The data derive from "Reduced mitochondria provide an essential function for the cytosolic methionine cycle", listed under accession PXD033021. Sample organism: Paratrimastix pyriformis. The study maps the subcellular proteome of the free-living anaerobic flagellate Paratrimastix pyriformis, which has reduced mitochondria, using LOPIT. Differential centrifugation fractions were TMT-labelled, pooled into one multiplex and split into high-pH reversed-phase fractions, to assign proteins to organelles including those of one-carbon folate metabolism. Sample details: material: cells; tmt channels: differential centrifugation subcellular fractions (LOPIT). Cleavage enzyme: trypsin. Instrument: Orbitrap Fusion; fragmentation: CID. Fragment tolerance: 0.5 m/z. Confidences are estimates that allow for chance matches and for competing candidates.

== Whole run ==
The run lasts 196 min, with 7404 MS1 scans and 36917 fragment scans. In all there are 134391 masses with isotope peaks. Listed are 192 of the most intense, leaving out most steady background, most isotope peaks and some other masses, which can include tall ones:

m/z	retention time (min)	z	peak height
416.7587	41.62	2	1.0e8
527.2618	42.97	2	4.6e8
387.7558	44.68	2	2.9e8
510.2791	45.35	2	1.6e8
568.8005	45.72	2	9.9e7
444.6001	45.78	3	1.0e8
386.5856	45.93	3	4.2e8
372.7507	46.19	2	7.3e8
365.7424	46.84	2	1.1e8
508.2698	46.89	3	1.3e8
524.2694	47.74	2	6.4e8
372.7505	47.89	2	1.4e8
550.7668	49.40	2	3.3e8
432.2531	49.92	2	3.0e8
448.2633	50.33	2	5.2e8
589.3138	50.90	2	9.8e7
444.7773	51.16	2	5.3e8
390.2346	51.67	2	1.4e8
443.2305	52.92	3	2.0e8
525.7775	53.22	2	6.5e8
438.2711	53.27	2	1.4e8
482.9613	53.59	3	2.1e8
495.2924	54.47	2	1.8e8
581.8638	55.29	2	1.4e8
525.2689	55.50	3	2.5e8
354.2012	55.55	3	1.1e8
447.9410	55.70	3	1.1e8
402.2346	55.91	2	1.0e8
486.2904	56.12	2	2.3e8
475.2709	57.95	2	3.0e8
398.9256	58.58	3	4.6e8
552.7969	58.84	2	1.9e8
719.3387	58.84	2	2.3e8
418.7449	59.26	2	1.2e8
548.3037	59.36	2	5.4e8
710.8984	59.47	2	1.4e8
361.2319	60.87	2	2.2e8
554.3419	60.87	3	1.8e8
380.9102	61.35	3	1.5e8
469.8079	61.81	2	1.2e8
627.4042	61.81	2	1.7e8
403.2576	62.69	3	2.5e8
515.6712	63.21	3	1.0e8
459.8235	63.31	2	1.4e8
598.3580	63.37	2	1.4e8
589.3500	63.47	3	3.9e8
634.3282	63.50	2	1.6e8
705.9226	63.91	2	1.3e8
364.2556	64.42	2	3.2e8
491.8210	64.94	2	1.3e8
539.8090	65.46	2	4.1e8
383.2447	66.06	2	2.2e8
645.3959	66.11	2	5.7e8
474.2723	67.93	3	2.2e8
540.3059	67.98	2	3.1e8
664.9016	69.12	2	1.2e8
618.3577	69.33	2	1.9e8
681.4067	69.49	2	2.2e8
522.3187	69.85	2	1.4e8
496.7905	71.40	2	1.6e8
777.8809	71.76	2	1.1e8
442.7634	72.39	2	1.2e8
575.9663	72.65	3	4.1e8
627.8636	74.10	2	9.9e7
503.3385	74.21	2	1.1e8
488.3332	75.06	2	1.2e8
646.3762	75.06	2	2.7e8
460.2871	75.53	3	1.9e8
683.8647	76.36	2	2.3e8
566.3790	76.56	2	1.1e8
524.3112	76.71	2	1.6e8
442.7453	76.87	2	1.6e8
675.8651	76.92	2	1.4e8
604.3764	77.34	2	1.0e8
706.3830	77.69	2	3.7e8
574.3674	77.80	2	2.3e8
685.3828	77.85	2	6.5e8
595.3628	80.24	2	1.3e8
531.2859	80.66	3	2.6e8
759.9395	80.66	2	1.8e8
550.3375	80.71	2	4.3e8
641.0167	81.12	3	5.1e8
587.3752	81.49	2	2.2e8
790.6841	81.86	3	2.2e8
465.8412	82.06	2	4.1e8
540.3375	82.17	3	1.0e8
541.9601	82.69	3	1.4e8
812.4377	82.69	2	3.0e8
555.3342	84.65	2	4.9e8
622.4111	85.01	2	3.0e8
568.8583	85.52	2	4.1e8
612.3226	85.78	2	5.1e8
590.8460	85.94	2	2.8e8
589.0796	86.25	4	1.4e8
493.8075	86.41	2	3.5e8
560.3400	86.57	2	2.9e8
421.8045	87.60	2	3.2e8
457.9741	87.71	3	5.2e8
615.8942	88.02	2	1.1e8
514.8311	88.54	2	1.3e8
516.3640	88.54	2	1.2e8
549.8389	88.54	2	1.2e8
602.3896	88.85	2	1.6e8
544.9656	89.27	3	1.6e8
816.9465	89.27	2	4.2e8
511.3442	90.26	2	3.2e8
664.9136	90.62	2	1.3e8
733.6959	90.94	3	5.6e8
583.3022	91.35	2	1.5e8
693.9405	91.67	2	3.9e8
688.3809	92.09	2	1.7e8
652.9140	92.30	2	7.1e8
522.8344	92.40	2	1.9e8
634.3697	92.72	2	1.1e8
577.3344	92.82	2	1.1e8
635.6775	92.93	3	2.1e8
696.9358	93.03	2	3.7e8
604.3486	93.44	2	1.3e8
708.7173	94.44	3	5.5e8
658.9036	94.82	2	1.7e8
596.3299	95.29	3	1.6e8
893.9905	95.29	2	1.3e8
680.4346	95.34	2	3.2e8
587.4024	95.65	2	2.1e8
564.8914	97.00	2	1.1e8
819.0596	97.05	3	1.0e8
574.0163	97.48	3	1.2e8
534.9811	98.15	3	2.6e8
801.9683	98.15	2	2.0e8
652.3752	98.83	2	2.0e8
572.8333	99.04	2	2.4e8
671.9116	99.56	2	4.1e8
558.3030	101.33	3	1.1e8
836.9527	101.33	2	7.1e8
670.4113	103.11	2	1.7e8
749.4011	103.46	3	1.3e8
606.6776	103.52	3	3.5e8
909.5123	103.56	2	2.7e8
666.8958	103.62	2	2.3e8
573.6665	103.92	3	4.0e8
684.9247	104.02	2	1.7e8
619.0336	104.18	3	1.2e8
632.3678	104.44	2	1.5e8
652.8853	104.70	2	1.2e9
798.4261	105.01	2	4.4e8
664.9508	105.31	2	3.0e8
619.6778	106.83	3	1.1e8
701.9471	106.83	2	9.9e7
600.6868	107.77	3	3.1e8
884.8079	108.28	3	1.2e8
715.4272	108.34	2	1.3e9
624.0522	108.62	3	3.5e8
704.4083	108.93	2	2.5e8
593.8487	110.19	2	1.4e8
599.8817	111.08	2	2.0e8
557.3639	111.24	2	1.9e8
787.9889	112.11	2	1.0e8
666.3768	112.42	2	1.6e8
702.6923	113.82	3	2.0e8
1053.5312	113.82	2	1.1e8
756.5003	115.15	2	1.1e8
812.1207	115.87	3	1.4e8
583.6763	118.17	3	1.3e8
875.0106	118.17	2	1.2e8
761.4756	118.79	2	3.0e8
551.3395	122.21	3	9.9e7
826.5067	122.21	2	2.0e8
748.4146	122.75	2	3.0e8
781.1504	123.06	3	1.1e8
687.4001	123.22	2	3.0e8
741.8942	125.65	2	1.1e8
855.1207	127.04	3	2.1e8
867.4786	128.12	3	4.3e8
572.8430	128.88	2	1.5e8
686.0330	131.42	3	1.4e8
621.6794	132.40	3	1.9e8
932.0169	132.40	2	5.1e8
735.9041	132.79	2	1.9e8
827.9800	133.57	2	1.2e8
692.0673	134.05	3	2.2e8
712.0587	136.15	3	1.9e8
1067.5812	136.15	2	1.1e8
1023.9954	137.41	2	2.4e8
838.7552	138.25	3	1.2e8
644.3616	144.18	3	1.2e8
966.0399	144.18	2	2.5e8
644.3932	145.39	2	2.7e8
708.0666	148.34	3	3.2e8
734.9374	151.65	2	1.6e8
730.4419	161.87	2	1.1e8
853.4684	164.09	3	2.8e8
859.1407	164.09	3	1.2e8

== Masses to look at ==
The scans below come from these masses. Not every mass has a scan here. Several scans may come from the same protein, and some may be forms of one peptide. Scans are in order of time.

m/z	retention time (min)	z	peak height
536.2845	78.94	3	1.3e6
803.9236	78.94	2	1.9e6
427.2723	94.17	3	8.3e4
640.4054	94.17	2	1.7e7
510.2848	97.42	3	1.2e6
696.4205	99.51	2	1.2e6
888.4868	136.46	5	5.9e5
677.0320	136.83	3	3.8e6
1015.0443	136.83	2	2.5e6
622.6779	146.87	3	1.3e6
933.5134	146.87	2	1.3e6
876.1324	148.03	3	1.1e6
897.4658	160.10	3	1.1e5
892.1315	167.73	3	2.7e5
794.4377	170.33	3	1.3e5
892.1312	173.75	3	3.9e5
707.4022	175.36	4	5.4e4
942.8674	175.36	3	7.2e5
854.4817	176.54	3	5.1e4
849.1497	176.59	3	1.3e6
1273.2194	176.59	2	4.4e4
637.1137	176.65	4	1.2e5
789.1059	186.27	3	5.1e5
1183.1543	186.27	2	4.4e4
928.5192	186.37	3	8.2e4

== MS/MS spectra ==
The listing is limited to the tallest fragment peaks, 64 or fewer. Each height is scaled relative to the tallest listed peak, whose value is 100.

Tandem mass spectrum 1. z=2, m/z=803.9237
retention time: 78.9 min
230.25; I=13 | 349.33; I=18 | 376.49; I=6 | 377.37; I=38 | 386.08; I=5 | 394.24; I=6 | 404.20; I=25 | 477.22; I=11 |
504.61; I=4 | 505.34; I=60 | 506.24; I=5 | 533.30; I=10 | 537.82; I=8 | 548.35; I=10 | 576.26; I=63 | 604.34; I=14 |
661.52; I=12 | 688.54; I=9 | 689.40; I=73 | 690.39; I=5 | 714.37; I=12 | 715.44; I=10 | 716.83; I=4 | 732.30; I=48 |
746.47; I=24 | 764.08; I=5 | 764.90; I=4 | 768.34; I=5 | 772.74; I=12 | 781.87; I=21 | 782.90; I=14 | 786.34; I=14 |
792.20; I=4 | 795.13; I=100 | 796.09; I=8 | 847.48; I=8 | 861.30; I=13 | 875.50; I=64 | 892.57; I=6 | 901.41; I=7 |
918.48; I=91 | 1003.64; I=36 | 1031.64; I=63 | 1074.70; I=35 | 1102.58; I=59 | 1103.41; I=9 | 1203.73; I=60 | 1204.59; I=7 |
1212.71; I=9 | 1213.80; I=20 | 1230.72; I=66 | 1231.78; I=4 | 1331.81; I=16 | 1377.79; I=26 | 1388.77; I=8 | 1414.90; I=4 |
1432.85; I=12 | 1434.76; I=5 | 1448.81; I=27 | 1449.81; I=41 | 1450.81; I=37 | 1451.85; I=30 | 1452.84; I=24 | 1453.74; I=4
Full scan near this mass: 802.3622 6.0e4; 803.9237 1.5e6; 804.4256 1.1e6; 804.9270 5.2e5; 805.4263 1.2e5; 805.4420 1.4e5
Best candidate: [+229.1629]-FQALGEQAEQTR
Probability correct: 0.99
Peaks accounted for:
795.13: prec-H2O++
918.48: y8
689.40: b4
1230.72: y11
875.50: b6
1031.64: y9
576.26: b3
1203.73: b9
505.34: b2
1102.58: y10
732.30: y6
377.37: b1
1003.64: b7
1074.70: b8
404.20: y3
746.47: b5
349.33: a1
1331.81: b10
604.34: y5
861.30: y7
714.37: y6-H2O
661.52: a4
1432.85: b11
477.22: a2
548.35: a3
533.30: y4
1103.41: y10 isotope
1212.71: y11-H2O
847.48: a6
901.41: y8-NH3
1204.59: b9 isotope
690.39: b4 isotope
506.24: b2 isotope
386.08: y3-H2O
1231.78: y11 isotope
1414.90: b11-H2O

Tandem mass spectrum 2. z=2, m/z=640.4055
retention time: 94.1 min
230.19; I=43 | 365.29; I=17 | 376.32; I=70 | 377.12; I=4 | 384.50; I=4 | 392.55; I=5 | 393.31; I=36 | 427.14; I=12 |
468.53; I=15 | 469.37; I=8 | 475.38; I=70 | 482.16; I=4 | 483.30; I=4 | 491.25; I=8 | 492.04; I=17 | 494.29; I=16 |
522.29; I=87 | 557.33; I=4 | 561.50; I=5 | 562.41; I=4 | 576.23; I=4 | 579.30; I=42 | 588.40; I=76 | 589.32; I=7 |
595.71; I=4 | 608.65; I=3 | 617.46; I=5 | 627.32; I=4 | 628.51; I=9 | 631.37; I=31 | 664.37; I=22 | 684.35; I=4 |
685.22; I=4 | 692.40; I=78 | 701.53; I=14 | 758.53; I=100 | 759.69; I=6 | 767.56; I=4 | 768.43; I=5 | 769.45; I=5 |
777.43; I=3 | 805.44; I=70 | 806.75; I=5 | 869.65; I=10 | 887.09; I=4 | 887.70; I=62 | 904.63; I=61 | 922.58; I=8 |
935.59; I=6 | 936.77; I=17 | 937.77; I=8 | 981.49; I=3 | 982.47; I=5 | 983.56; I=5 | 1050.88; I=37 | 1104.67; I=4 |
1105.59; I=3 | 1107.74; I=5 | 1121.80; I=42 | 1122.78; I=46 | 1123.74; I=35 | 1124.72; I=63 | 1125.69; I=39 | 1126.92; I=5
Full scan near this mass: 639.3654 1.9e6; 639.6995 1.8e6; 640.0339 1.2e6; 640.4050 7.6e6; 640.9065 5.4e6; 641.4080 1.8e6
Best candidate: [+229.1629]-YEGIIVK[+229.1629]
Probability correct: 0.99
Peaks accounted for:
758.53: y5
522.29: b2
692.40: b4
588.40: y3
376.32: y1
805.44: b5
475.38: y2
887.70: y6
904.63: b6
579.30: b3
393.31: b1
631.37: prec-H2O++
664.37: a4
365.29: a1
494.29: a2
701.53: y4
869.65: y6-H2O
589.32: y3 isotope
759.69: y5 isotope

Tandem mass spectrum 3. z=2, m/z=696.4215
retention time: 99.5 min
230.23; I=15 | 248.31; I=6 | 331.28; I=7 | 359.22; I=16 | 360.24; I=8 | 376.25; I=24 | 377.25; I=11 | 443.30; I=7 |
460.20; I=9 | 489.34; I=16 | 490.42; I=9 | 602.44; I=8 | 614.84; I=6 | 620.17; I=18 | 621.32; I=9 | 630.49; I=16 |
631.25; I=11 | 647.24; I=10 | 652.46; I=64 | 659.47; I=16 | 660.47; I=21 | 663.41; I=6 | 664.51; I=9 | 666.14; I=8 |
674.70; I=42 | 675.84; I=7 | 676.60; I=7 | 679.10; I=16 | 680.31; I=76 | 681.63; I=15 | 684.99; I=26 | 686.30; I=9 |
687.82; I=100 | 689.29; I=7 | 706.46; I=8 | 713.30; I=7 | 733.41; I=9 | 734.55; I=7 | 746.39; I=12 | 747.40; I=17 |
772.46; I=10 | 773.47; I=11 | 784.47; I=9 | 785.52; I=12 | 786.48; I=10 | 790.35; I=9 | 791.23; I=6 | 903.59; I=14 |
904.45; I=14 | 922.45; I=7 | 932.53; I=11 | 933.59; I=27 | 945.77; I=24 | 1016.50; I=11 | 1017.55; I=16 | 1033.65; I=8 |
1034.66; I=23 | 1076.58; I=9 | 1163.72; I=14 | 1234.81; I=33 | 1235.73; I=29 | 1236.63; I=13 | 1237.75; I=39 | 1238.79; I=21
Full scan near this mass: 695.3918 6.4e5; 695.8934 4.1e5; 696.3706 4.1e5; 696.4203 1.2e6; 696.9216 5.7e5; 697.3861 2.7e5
Best candidate: [+229.1629]-ETC[+57.0215]LGLLK[+229.1629]
Probability correct: 0.99
Peaks accounted for:
687.82: prec-H2O++
376.25: y1
620.17: b3
659.47: y4
359.22: b1
489.34: y2
903.59: b6
932.53: y6
1016.50: b7
772.46: y5 or b5-H2O
733.41: b4
790.35: b5
460.20: b2
621.32: b3 isotope
602.44: y3
1033.65: y7
331.28: a1

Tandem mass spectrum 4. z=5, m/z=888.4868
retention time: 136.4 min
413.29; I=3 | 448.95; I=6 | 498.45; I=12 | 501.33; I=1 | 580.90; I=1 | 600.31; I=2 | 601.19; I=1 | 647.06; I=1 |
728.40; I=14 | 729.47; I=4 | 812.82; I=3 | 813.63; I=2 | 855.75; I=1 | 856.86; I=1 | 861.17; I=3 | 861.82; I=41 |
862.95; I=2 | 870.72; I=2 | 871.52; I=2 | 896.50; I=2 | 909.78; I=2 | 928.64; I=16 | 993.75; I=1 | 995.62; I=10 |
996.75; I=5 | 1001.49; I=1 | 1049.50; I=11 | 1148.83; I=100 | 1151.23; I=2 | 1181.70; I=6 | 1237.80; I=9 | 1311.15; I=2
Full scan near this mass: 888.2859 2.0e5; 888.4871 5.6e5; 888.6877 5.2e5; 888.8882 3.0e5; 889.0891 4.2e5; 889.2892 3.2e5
Best candidate: [+229.1629]-AVTVQPAVPEAPAK[+229.1629]PSPPPQYIPMEMEDPWHIVK[+229.1629] as its M+1 isotope
Probability correct: 0.90
Peaks accounted for:
728.40: b5
498.45: b8++
1049.50: y23+++
995.62: b8
1237.80: y29+++
448.95: b7++
996.75: b8 isotope
729.47: b5 isotope
413.29: b6++
812.82: y18+++
1311.15: y20++
600.31: b4
896.50: b7
501.33: b3
601.19: b4 isotope

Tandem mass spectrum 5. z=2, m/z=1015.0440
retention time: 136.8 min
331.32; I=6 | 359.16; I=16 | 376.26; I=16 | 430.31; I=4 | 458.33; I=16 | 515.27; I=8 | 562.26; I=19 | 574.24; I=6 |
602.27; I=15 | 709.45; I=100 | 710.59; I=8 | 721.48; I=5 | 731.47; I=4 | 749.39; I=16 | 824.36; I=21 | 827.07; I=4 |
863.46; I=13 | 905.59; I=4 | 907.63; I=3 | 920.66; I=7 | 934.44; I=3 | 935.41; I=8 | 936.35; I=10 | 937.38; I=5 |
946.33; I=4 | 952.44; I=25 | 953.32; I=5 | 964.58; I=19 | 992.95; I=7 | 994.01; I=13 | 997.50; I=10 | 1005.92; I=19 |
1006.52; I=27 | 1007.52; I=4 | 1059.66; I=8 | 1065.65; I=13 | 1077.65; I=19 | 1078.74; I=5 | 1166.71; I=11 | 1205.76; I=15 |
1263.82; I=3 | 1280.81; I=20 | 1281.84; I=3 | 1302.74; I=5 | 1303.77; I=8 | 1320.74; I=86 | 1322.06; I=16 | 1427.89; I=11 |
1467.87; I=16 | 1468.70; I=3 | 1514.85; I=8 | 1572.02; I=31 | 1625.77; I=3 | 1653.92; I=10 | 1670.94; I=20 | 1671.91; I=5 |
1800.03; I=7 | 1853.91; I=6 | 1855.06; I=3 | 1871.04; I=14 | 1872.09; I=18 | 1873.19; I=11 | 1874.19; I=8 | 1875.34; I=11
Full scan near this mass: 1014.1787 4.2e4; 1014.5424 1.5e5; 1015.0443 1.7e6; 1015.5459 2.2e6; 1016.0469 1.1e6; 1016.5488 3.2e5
Best candidate: [+229.1629]-EVGSFNTIQDFWK[+229.1629]
Probability correct: 0.99
Peaks accounted for:
709.45: y3
1320.74: b10
1572.02: y11
952.44: y5
824.36: y4
1280.81: y8
1670.94: y12
562.26: y2
1005.92: prec-H2O++
1077.65: b8
964.58: b7
359.16: b1
376.26: y1
458.33: b2
749.39: b5
1467.87: b11
1205.76: b9
602.27: b4
863.46: b6
1065.65: y6
1166.71: y7
1427.89: y9
1653.92: b12
1303.77: b10-NH3
710.59: y3 isotope
1059.66: b8-H2O
515.27: b3
935.41: y5-NH3
1514.85: y10
574.24: a4
331.32: a1
1078.74: b8 isotope
1302.74: b10-H2O
953.32: y5 isotope
721.48: a5
1671.91: y12 isotope
430.31: a2
946.33: b7-H2O
827.07: y12-H2O++
731.47: b5-H2O
934.44: y5-H2O
1468.70: b11 isotope
1625.77: a12
1281.84: y8 isotope
1263.82: y8-NH3

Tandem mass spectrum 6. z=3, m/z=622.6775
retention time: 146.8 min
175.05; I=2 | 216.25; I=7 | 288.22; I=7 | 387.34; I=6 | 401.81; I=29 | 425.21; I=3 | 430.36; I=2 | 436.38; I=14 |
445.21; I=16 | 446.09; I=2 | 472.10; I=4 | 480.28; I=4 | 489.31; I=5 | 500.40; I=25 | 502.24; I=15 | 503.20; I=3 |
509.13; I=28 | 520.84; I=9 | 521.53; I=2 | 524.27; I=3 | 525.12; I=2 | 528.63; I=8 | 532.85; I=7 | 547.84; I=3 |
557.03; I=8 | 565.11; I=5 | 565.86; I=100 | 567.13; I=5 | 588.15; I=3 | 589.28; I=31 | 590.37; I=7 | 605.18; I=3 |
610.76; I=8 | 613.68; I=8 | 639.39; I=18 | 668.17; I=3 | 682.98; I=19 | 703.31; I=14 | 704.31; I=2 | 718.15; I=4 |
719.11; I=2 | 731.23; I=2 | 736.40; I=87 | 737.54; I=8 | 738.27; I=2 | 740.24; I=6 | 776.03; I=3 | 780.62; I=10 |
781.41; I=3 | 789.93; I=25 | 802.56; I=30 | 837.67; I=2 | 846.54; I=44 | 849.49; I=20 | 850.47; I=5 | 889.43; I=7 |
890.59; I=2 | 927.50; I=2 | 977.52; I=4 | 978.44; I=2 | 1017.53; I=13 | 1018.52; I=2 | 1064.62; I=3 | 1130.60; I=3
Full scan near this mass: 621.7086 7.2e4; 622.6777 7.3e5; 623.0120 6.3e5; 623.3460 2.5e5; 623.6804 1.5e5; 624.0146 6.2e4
Best candidate: [+229.1629]-TVGTDVSQLFSDVIR
Probability correct: 0.99
Peaks accounted for:
565.86: b9++
736.40: y6
846.54: b14++
589.28: y5
802.56: b6
401.81: b6++
509.13: b8++
500.40: b8-H2O++
789.93: b13++
849.49: y7
682.98: b11++
639.39: b10++
445.21: b7++
502.24: y4
703.31: b5
436.38: b7-H2O++
1017.53: b8
737.54: y6 isotope
557.03: b9-H2O++
889.43: b7
532.85: y9++
288.22: y2
590.37: y5 isotope
387.34: y3
489.31: y8++
850.47: y7 isotope
480.28: y8-H2O++
977.52: y8
503.20: y4 isotope
1130.60: b9
425.21: y7++
1064.62: y9
704.31: b5 isotope
175.05: y1
1018.52: b8 isotope
890.59: b7 isotope
430.36: b2
978.44: y8 isotope

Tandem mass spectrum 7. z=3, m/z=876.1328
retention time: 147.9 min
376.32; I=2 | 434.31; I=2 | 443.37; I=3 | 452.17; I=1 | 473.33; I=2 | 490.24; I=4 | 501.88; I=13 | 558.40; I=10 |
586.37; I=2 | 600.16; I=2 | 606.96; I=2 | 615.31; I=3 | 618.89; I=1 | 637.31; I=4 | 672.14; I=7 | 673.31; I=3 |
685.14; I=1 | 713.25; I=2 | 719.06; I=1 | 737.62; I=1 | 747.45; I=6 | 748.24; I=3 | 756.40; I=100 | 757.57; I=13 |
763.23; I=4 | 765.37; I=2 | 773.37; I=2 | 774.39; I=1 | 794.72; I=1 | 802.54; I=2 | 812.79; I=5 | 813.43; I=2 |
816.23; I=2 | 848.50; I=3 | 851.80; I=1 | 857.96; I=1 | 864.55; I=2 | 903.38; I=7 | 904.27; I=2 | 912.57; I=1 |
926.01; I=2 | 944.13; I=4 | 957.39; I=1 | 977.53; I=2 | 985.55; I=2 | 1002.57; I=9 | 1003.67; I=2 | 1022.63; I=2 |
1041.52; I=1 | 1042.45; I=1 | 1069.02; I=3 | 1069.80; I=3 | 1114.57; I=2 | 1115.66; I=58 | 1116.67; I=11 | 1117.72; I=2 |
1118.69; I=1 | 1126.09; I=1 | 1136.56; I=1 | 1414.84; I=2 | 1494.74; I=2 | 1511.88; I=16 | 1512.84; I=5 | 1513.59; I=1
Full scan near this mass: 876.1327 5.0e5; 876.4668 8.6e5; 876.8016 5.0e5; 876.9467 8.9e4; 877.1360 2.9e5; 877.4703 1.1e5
Best candidate: [+229.1629]-ENLSTEVIPPEFEFQFNK[+229.1629]
Probability correct: 0.99
Peaks accounted for:
756.40: y10++
1115.66: b8
1511.88: y10
501.88: b7++
1116.67: b8 isotope
558.40: b8++ or a3
1002.57: b7
903.38: b6
812.79: y11++
1512.84: y10 isotope
637.31: y3
490.24: y2
376.32: y1
765.37: y4
977.53: y14++
904.27: b6 isotope
1003.67: b7 isotope

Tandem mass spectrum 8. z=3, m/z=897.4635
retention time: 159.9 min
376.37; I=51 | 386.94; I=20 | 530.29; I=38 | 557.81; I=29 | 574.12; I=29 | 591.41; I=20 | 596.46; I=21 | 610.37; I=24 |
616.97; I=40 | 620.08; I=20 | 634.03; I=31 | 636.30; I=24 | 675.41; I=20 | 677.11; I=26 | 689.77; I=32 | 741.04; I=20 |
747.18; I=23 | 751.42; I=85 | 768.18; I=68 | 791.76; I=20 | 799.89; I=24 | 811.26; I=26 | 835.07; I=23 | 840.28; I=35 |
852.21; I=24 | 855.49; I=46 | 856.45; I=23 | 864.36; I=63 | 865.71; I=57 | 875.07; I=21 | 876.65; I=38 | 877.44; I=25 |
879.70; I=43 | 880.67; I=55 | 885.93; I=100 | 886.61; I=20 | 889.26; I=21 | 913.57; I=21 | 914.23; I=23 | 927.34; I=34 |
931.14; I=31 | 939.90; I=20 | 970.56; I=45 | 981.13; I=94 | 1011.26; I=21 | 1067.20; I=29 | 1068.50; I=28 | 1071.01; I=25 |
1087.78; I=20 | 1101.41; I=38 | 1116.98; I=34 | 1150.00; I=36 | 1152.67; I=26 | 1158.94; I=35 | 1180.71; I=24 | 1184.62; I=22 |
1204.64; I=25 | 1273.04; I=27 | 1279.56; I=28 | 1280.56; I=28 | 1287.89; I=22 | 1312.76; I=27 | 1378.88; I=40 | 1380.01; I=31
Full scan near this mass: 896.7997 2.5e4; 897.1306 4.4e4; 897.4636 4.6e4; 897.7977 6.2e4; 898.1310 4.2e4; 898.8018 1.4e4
Best candidate: [+229.1629]-M[+15.9949]YDISPDLVVDEGFIDM[+15.9949]LK[+229.1629]
Probability correct: 0.99
Peaks accounted for:
751.42: y4
864.36: y5
376.37: y1
855.49: b5
970.56: b15++
1378.88: b10
1101.41: b17++
840.28: b13++
689.77: b10++
1380.01: b10 isotope
1068.50: y7
1279.56: b9
1280.56: b9 isotope
1312.76: y9
636.30: y3
1180.71: b8 or y8-NH3
856.45: b5 isotope
914.23: b14++

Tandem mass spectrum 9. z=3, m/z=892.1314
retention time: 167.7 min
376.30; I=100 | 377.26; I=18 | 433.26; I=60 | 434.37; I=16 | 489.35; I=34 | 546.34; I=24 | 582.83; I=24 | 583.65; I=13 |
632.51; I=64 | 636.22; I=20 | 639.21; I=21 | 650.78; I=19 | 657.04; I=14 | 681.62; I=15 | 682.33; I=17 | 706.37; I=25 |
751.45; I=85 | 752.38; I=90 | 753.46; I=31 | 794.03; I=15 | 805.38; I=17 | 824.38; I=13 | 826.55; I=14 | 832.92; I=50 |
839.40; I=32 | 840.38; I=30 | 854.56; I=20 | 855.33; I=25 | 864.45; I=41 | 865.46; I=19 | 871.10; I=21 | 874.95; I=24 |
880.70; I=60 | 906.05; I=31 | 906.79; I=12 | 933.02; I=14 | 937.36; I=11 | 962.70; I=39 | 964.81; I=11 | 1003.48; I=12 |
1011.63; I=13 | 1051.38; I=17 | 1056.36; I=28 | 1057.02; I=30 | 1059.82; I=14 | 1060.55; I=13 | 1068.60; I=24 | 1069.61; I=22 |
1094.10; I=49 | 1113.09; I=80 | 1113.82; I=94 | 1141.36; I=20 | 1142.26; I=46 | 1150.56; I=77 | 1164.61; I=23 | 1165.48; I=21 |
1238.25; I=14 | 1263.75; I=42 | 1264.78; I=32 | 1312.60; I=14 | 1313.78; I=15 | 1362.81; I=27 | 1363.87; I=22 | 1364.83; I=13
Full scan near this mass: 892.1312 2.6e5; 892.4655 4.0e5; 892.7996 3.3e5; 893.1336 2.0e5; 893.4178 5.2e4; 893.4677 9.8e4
Compared with scan 8, this peptide measures about 16.00 Da lighter. Recurring here: that scan's y1, y4, y5, y7 and y9. Moved by the same mass, divided by the ion's charge: scan 8's b5 to 839.40, b9 to 1263.75, b10 to 1362.81, b14++ to 906.05, b15++ to 962.70.
Best candidate: [+229.1629]-MYDISPDLVVDEGFIDM[+15.9949]LK[+229.1629]
Probability correct: 0.99
Peaks accounted for:
376.30: y1
752.38: b4
751.45: y4
1150.56: b18++
632.51: b9++
1263.75: b9
864.45: y5
962.70: b15++
489.35: y2
1264.78: b9 isotope
839.40: b5
906.05: b14++
753.46: b4 isotope
1362.81: b10
706.37: y10++
1068.60: y7
1164.61: b8
1363.87: b10 isotope
639.21: b3
865.46: y5 isotope
377.26: y1 isotope
682.33: b10++
1313.78: y9 isotope
1312.60: y9
657.04: y9++
1011.63: y6

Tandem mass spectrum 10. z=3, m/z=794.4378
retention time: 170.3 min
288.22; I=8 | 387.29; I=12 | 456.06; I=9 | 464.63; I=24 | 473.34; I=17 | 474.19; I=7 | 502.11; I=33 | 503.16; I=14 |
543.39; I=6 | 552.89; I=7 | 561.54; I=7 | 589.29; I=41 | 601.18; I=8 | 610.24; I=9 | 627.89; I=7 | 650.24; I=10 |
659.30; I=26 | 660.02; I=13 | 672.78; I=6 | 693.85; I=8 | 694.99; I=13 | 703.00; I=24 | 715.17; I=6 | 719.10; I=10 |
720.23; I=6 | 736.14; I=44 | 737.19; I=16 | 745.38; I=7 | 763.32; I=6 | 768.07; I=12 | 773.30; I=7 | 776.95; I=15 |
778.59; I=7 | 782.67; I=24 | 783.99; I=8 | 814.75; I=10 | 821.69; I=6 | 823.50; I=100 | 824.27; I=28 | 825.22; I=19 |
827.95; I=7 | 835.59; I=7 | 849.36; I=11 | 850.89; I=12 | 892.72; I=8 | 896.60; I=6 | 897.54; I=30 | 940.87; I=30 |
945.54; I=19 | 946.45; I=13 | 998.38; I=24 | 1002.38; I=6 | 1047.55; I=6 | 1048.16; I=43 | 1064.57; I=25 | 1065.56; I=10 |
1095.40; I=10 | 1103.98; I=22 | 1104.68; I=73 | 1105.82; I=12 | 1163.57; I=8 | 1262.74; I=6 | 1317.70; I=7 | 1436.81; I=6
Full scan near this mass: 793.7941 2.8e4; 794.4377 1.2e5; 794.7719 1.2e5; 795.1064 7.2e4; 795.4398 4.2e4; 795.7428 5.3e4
Relative to scan 6, this peptide measures about 515.28 Da heavier. The peaks in common include that scan's y2, y3, y4, y5, y6, y7 and y9. Moved by the same mass, divided by the ion's charge: scan 6's b2 to 945.54 (b7 here), b6 to 1317.70 (b11 here), b6++ to 659.30 (b11++ here), b7++ to 703.00 (b12++ here), b9++ to 823.50 (b14++ here).
Best candidate: [+229.1629]-IIAAM[+15.9949]TVGTDVSQLFSDVIR
Probability correct: 0.99
Peaks accounted for:
823.50: b14++
736.14: y6
589.29: y5
502.11: y4
940.87: b16++
659.30: b11++
1064.57: y9
703.00: b12++
998.38: b17++
1103.98: b19++
945.54: b7
473.34: b7++
737.19: y6 isotope
503.16: y4 isotope
946.45: b7 isotope
387.29: y3
849.36: y7
1065.56: y9 isotope
650.24: b11-H2O++
719.10: y13++
610.24: b10++
456.06: b2
288.22: y2
1163.57: y10
693.85: b12-H2O++
892.72: y16++
1317.70: b11
745.38: b5
1002.38: b8
1436.81: y13

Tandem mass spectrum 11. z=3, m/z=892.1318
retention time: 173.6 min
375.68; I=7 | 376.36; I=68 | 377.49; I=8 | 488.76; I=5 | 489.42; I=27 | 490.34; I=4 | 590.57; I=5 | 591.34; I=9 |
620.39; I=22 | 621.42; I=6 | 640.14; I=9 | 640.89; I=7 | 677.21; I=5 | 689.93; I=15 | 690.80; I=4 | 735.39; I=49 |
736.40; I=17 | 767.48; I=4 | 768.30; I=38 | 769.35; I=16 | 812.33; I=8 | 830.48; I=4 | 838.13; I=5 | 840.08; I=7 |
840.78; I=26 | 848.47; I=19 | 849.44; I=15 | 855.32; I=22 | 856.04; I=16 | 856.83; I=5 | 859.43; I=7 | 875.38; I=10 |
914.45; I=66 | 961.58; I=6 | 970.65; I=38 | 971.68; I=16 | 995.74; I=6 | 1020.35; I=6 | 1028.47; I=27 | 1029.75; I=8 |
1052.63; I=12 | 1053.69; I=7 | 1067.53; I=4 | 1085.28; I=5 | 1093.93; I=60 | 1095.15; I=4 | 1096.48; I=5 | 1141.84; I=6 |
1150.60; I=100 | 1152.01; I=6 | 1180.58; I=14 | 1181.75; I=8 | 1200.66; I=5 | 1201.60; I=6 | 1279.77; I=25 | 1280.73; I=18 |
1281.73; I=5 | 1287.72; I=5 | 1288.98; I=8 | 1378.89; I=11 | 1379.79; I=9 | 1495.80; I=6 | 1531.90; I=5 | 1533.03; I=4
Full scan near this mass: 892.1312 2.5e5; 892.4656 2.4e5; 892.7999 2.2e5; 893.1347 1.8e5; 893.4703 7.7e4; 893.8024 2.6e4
Against scan 8, this peptide measures about 16.00 Da lighter. Shared peaks include scan 8's b5, b9, b10, b15++ and y1. Shifted by that mass: scan 8's y3 to 620.39, y4 to 735.39, y5 to 848.47, y7 to 1052.63.
Best candidate: [+229.1629]-M[+15.9949]YDISPDLVVDEGFIDMLK[+229.1629]
Probability correct: 0.99
Peaks accounted for:
376.36: y1
1093.93: b17++
735.39: y4
768.30: b4
970.65: b15++
489.42: y2
1028.47: b16++
840.78: b13++
1279.77: b9
620.39: y3
855.32: b5
848.47: y5
1280.73: b9 isotope
736.40: y4 isotope
769.35: b4 isotope
1180.58: b8
1052.63: y7
1378.89: b10
640.14: y9-H2O++ or b9++
1379.79: b10 isotope
812.33: b12++
377.49: y1 isotope
1053.69: y7 isotope
995.74: y6
621.42: y3 isotope
961.58: b15-H2O++
490.34: y2 isotope
830.48: y5-H2O
1067.53: b7

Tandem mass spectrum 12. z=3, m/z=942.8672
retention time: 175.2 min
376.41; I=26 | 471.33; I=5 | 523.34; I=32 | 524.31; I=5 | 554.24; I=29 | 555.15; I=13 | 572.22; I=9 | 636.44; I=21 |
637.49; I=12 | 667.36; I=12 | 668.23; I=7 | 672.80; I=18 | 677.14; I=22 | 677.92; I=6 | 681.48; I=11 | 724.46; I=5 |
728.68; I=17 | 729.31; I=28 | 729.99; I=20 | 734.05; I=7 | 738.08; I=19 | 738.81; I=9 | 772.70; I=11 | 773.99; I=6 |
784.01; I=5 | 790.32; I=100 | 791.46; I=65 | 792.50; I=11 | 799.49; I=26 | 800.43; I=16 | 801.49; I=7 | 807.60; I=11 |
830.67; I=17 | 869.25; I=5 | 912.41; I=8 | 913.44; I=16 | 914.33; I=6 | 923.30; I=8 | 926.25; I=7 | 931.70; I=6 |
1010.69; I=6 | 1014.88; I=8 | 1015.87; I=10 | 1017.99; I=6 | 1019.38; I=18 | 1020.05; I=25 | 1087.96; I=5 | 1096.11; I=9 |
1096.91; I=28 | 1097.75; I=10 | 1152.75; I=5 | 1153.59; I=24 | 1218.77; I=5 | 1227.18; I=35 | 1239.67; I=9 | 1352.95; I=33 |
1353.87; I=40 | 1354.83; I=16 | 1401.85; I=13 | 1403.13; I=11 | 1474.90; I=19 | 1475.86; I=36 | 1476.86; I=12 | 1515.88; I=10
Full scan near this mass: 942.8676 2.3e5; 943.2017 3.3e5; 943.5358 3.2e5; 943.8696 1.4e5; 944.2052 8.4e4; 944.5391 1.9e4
Best candidate: [+229.1629]-VFNSIPPFETLPANSAIYLFK[+229.1629]
Probability correct: 0.90
Peaks accounted for:
790.32: b5
791.46: b5 isotope
1352.95: y10
523.34: y2
799.49: y4
376.41: y1
677.14: y10++
636.44: y3
1474.90: b11
738.08: b11++
1019.38: y16++
800.43: y4 isotope
681.48: b10++
1096.11: b18++
572.22: b3-H2O
1014.88: b17++
912.41: y5
1152.75: b19++
524.31: y2 isotope
784.01: y12++
724.46: y11-H2O++

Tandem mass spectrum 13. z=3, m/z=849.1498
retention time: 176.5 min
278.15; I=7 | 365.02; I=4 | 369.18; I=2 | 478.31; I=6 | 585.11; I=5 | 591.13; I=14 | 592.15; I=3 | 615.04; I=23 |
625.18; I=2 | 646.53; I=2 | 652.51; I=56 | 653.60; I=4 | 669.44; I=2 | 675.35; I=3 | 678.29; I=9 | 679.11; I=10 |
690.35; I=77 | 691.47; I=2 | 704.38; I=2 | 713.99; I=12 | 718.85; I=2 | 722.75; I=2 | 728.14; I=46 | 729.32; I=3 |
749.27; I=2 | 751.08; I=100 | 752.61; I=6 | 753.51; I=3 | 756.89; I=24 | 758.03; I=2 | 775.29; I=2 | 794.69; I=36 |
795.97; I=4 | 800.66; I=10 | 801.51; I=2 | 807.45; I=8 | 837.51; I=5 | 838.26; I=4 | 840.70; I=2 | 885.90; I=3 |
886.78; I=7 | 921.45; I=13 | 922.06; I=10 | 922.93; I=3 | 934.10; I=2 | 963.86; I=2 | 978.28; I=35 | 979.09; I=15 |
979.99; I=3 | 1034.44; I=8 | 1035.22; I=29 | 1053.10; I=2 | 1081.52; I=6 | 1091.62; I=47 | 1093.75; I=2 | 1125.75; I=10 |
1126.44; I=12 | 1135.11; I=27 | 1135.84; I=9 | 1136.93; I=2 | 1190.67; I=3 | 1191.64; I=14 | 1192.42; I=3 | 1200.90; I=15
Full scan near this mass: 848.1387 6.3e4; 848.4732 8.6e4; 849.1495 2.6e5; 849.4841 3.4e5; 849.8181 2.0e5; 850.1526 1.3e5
Best candidate: [+229.1629]-SK[+229.1629]PEGIATLAADSAAILLSMQ
Probability correct: 0.99
Peaks accounted for:
1091.62: b18++
978.28: b16++
1135.11: b19++
591.13: y5
1191.64: b20-NH3++ or b20-H2O++
921.45: b15++
713.99: b10++
1125.75: b19-H2O++
678.29: b9++
807.45: b12++
1034.44: b17++
278.15: y2
478.31: y4
365.02: y3
592.15: y5 isotope
1190.67: y12
704.38: y6
646.53: a2
775.29: y7

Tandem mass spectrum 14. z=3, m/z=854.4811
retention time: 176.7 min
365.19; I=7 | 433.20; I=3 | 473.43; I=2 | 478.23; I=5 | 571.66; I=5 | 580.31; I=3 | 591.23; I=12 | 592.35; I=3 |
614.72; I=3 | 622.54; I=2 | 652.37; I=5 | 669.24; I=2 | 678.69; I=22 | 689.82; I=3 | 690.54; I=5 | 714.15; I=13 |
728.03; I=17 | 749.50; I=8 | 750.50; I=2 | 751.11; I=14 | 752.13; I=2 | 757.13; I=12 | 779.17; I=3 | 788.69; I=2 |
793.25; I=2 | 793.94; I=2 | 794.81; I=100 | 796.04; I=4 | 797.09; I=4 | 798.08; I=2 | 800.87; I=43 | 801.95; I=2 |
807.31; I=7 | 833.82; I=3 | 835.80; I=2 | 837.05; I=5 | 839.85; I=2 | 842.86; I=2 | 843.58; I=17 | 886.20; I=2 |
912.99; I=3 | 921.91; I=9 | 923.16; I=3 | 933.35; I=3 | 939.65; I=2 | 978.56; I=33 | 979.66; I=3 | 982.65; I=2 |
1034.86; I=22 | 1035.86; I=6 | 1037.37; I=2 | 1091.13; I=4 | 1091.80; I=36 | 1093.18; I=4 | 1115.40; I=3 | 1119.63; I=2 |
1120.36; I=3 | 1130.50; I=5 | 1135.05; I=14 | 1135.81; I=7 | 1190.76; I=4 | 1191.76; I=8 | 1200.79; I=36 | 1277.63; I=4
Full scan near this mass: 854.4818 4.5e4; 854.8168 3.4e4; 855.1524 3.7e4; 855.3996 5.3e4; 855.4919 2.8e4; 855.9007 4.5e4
Against scan 13, the neutral mass is about 15.99 Da heavier. Shared peaks include that scan's b9++, b10++, b15++, b16++, b17++, b18++ and b19++.
Best candidate: [+229.1629]-SK[+229.1629]PEGIATLAADSAAILLSM[+15.9949]Q
Probability correct: 0.98
Peaks accounted for:
978.56: b16++
1034.86: b17++
678.69: b9++
1135.05: b19++
714.15: b10++
921.91: b15++
749.50: b11++
1091.13: b18++
886.20: b14++

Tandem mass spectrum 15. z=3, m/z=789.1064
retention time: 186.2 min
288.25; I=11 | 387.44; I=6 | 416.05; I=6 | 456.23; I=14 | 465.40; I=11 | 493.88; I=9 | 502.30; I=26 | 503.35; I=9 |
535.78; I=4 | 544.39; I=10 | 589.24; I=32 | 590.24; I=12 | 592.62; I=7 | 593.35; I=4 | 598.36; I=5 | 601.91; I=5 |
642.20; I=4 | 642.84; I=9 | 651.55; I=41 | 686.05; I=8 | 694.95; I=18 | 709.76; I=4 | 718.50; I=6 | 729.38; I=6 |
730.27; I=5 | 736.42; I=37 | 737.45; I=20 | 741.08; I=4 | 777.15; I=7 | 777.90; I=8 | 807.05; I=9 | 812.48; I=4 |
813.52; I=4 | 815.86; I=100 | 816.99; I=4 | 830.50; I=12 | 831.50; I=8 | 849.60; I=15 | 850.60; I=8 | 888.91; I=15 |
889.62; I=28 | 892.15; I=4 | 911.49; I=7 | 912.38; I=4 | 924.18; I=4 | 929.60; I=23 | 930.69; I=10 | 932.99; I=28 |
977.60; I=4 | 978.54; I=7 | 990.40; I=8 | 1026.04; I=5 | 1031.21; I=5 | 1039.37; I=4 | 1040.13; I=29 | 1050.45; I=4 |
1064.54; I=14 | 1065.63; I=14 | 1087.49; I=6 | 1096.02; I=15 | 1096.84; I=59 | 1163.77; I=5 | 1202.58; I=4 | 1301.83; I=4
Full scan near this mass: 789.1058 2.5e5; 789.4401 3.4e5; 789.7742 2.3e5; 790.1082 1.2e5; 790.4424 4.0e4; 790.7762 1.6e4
Against scan 10, this peptide measures about 15.99 Da lighter. Shared peaks include that scan's b2, y2, y4, y5, y6, y7, y9 and y10. Shifted by that mass, divided by the ion's charge: that scan's b5 to 729.38, b7 to 929.60, b7++ to 465.40, b10++ to 601.91, b11 to 1301.83.
Best candidate: [+229.1629]-IIAAMTVGTDVSQLFSDVIR
Probability correct: 0.99
Peaks accounted for:
815.86: b14++
651.55: b11++
736.42: y6
589.24: y5
932.99: b16++
502.30: y4
929.60: b7
737.45: y6 isotope
694.95: b12++
849.60: y7
888.91: b15++
1096.02: b19++
456.23: b2
1064.54: y9
590.24: y5 isotope
830.50: b6
465.40: b7++
288.25: y2
544.39: b9++
930.69: b7 isotope
503.35: y4 isotope
493.88: b8++
642.84: b11-H2O++ or b11-NH3++
850.60: y7 isotope
990.40: b17++
686.05: b12-H2O++
729.38: b5
1163.77: y10
601.91: b10++
598.36: b4
1202.58: b10
977.60: y8
812.48: b6-H2O
1301.83: b11

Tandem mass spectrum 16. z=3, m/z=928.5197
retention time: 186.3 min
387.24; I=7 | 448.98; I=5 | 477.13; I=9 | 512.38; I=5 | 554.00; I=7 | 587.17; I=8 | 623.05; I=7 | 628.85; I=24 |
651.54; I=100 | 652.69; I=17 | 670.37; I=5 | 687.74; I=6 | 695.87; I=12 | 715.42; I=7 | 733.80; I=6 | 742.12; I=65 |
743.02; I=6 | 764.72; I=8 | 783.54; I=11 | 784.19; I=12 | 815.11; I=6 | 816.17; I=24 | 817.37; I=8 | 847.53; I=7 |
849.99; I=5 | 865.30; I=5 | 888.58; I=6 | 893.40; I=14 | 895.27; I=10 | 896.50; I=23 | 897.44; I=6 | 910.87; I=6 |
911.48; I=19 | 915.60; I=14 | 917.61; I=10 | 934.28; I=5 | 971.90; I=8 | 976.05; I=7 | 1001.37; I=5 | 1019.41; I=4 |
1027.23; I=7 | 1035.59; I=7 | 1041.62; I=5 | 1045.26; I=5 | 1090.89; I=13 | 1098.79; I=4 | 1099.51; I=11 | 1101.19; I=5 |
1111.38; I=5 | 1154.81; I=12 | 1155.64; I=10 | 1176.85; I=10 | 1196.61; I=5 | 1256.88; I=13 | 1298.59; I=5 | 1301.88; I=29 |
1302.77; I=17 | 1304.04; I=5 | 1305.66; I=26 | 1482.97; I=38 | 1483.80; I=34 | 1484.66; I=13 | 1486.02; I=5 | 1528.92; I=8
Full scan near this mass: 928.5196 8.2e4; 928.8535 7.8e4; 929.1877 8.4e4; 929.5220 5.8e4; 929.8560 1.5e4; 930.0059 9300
Best candidate: [+229.1629]-IVLDLIGSNFPEPDDITGASLLVR
Probability correct: 0.90
Peaks accounted for:
651.54: b10++
742.12: y14++
1482.97: y14
1483.80: y14 isotope
1301.88: b10
1305.66: b23++
628.85: y12++
896.50: b6
1302.77: b10 isotope
1256.88: y12
1154.81: b9
783.54: b5
1099.51: b19++
1155.64: b9 isotope
764.72: b12++
715.42: y7
387.24: y3
897.44: b6 isotope
670.37: b4
1001.37: y19++

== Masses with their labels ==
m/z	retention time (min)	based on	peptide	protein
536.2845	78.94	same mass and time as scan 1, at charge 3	[+229.1629]-FQALGEQAEQTR	Adaptor protein complex 1/2 (AP-1/2) (A0ABQ8UQC8)
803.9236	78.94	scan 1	[+229.1629]-FQALGEQAEQTR	Adaptor protein complex 1/2 (AP-1/2) (A0ABQ8UQC8)
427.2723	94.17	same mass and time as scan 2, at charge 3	[+229.1629]-YEGIIVK[+229.1629]	Adaptor protein complex 1/2 (AP-1/2) (A0ABQ8UQC8)
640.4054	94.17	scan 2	[+229.1629]-YEGIIVK[+229.1629]	Adaptor protein complex 1/2 (AP-1/2) (A0ABQ8UQC8)
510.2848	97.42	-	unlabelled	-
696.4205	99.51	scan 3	[+229.1629]-ETC[+57.0215]LGLLK[+229.1629]	Adaptor protein complex 1/2 (AP-1/2) (A0ABQ8UQC8)
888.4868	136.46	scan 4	[+229.1629]-AVTVQPAVPEAPAK[+229.1629]PSPPPQYIPMEMEDPWHIVK[+229.1629] as its M+1 isotope	Translation initiation factor 4E (A0ABQ8UZE5)
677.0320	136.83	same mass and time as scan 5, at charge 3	[+229.1629]-EVGSFNTIQDFWK[+229.1629]	Translation initiation factor 4E (A0ABQ8UZE5)
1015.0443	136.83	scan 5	[+229.1629]-EVGSFNTIQDFWK[+229.1629]	Translation initiation factor 4E (A0ABQ8UZE5)
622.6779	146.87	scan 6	[+229.1629]-TVGTDVSQLFSDVIR	Adaptor protein complex 1/2 (AP-1/2) (A0ABQ8UQC8)
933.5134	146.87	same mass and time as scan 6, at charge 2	[+229.1629]-TVGTDVSQLFSDVIR	Adaptor protein complex 1/2 (AP-1/2) (A0ABQ8UQC8)
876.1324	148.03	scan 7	[+229.1629]-ENLSTEVIPPEFEFQFNK[+229.1629]	Adaptor protein complex 1/2 (AP-1/2) (A0ABQ8UQC8)
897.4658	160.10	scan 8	[+229.1629]-M[+15.9949]YDISPDLVVDEGFIDM[+15.9949]LK[+229.1629]	Adaptor protein complex 1/2 (AP-1/2) (A0ABQ8UQC8)
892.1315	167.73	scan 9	[+229.1629]-MYDISPDLVVDEGFIDM[+15.9949]LK[+229.1629]	Adaptor protein complex 1/2 (AP-1/2) (A0ABQ8UQC8)
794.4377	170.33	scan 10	[+229.1629]-IIAAM[+15.9949]TVGTDVSQLFSDVIR	Adaptor protein complex 1/2 (AP-1/2) (A0ABQ8UQC8)
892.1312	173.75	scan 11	[+229.1629]-M[+15.9949]YDISPDLVVDEGFIDMLK[+229.1629]	Adaptor protein complex 1/2 (AP-1/2) (A0ABQ8UQC8)
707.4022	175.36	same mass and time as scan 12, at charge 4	[+229.1629]-VFNSIPPFETLPANSAIYLFK[+229.1629]	Translation initiation factor 4E (A0ABQ8UZE5)
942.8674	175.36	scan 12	[+229.1629]-VFNSIPPFETLPANSAIYLFK[+229.1629]	Translation initiation factor 4E (A0ABQ8UZE5)
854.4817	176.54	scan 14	[+229.1629]-SK[+229.1629]PEGIATLAADSAAILLSM[+15.9949]Q	Adaptor protein complex 1/2 (AP-1/2) (A0ABQ8UQC8)
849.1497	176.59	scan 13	[+229.1629]-SK[+229.1629]PEGIATLAADSAAILLSMQ	Adaptor protein complex 1/2 (AP-1/2) (A0ABQ8UQC8)
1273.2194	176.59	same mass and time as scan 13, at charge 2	[+229.1629]-SK[+229.1629]PEGIATLAADSAAILLSMQ	Adaptor protein complex 1/2 (AP-1/2) (A0ABQ8UQC8)
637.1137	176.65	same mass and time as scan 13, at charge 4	[+229.1629]-SK[+229.1629]PEGIATLAADSAAILLSMQ	Adaptor protein complex 1/2 (AP-1/2) (A0ABQ8UQC8)
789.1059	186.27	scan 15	[+229.1629]-IIAAMTVGTDVSQLFSDVIR	Adaptor protein complex 1/2 (AP-1/2) (A0ABQ8UQC8)
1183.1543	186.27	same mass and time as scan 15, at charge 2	[+229.1629]-IIAAMTVGTDVSQLFSDVIR	Adaptor protein complex 1/2 (AP-1/2) (A0ABQ8UQC8)
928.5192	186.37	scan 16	[+229.1629]-IVLDLIGSNFPEPDDITGASLLVR	Translation initiation factor 4E (A0ABQ8UZE5)

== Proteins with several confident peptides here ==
- Scans 1, 2, 3, 6, 7, 8, 9, 10, 11, 13, 14 and 15: 8 peptides of Adaptor protein complex 1/2 (AP-1/2) (PAPYR_2423, A0ABQ8UQC8). These scans cover residues 38-57, 149-167, 426-432, 730-747, 835-846, 855-862 and 915-935 of its 935 residues.
- Scans 4, 5, 12 and 16: 4 peptides of Translation initiation factor 4E (PAPYR_155, A0ABQ8UZE5). These scans cover residues 75-108, 142-165 and 693-726 of its 875 residues.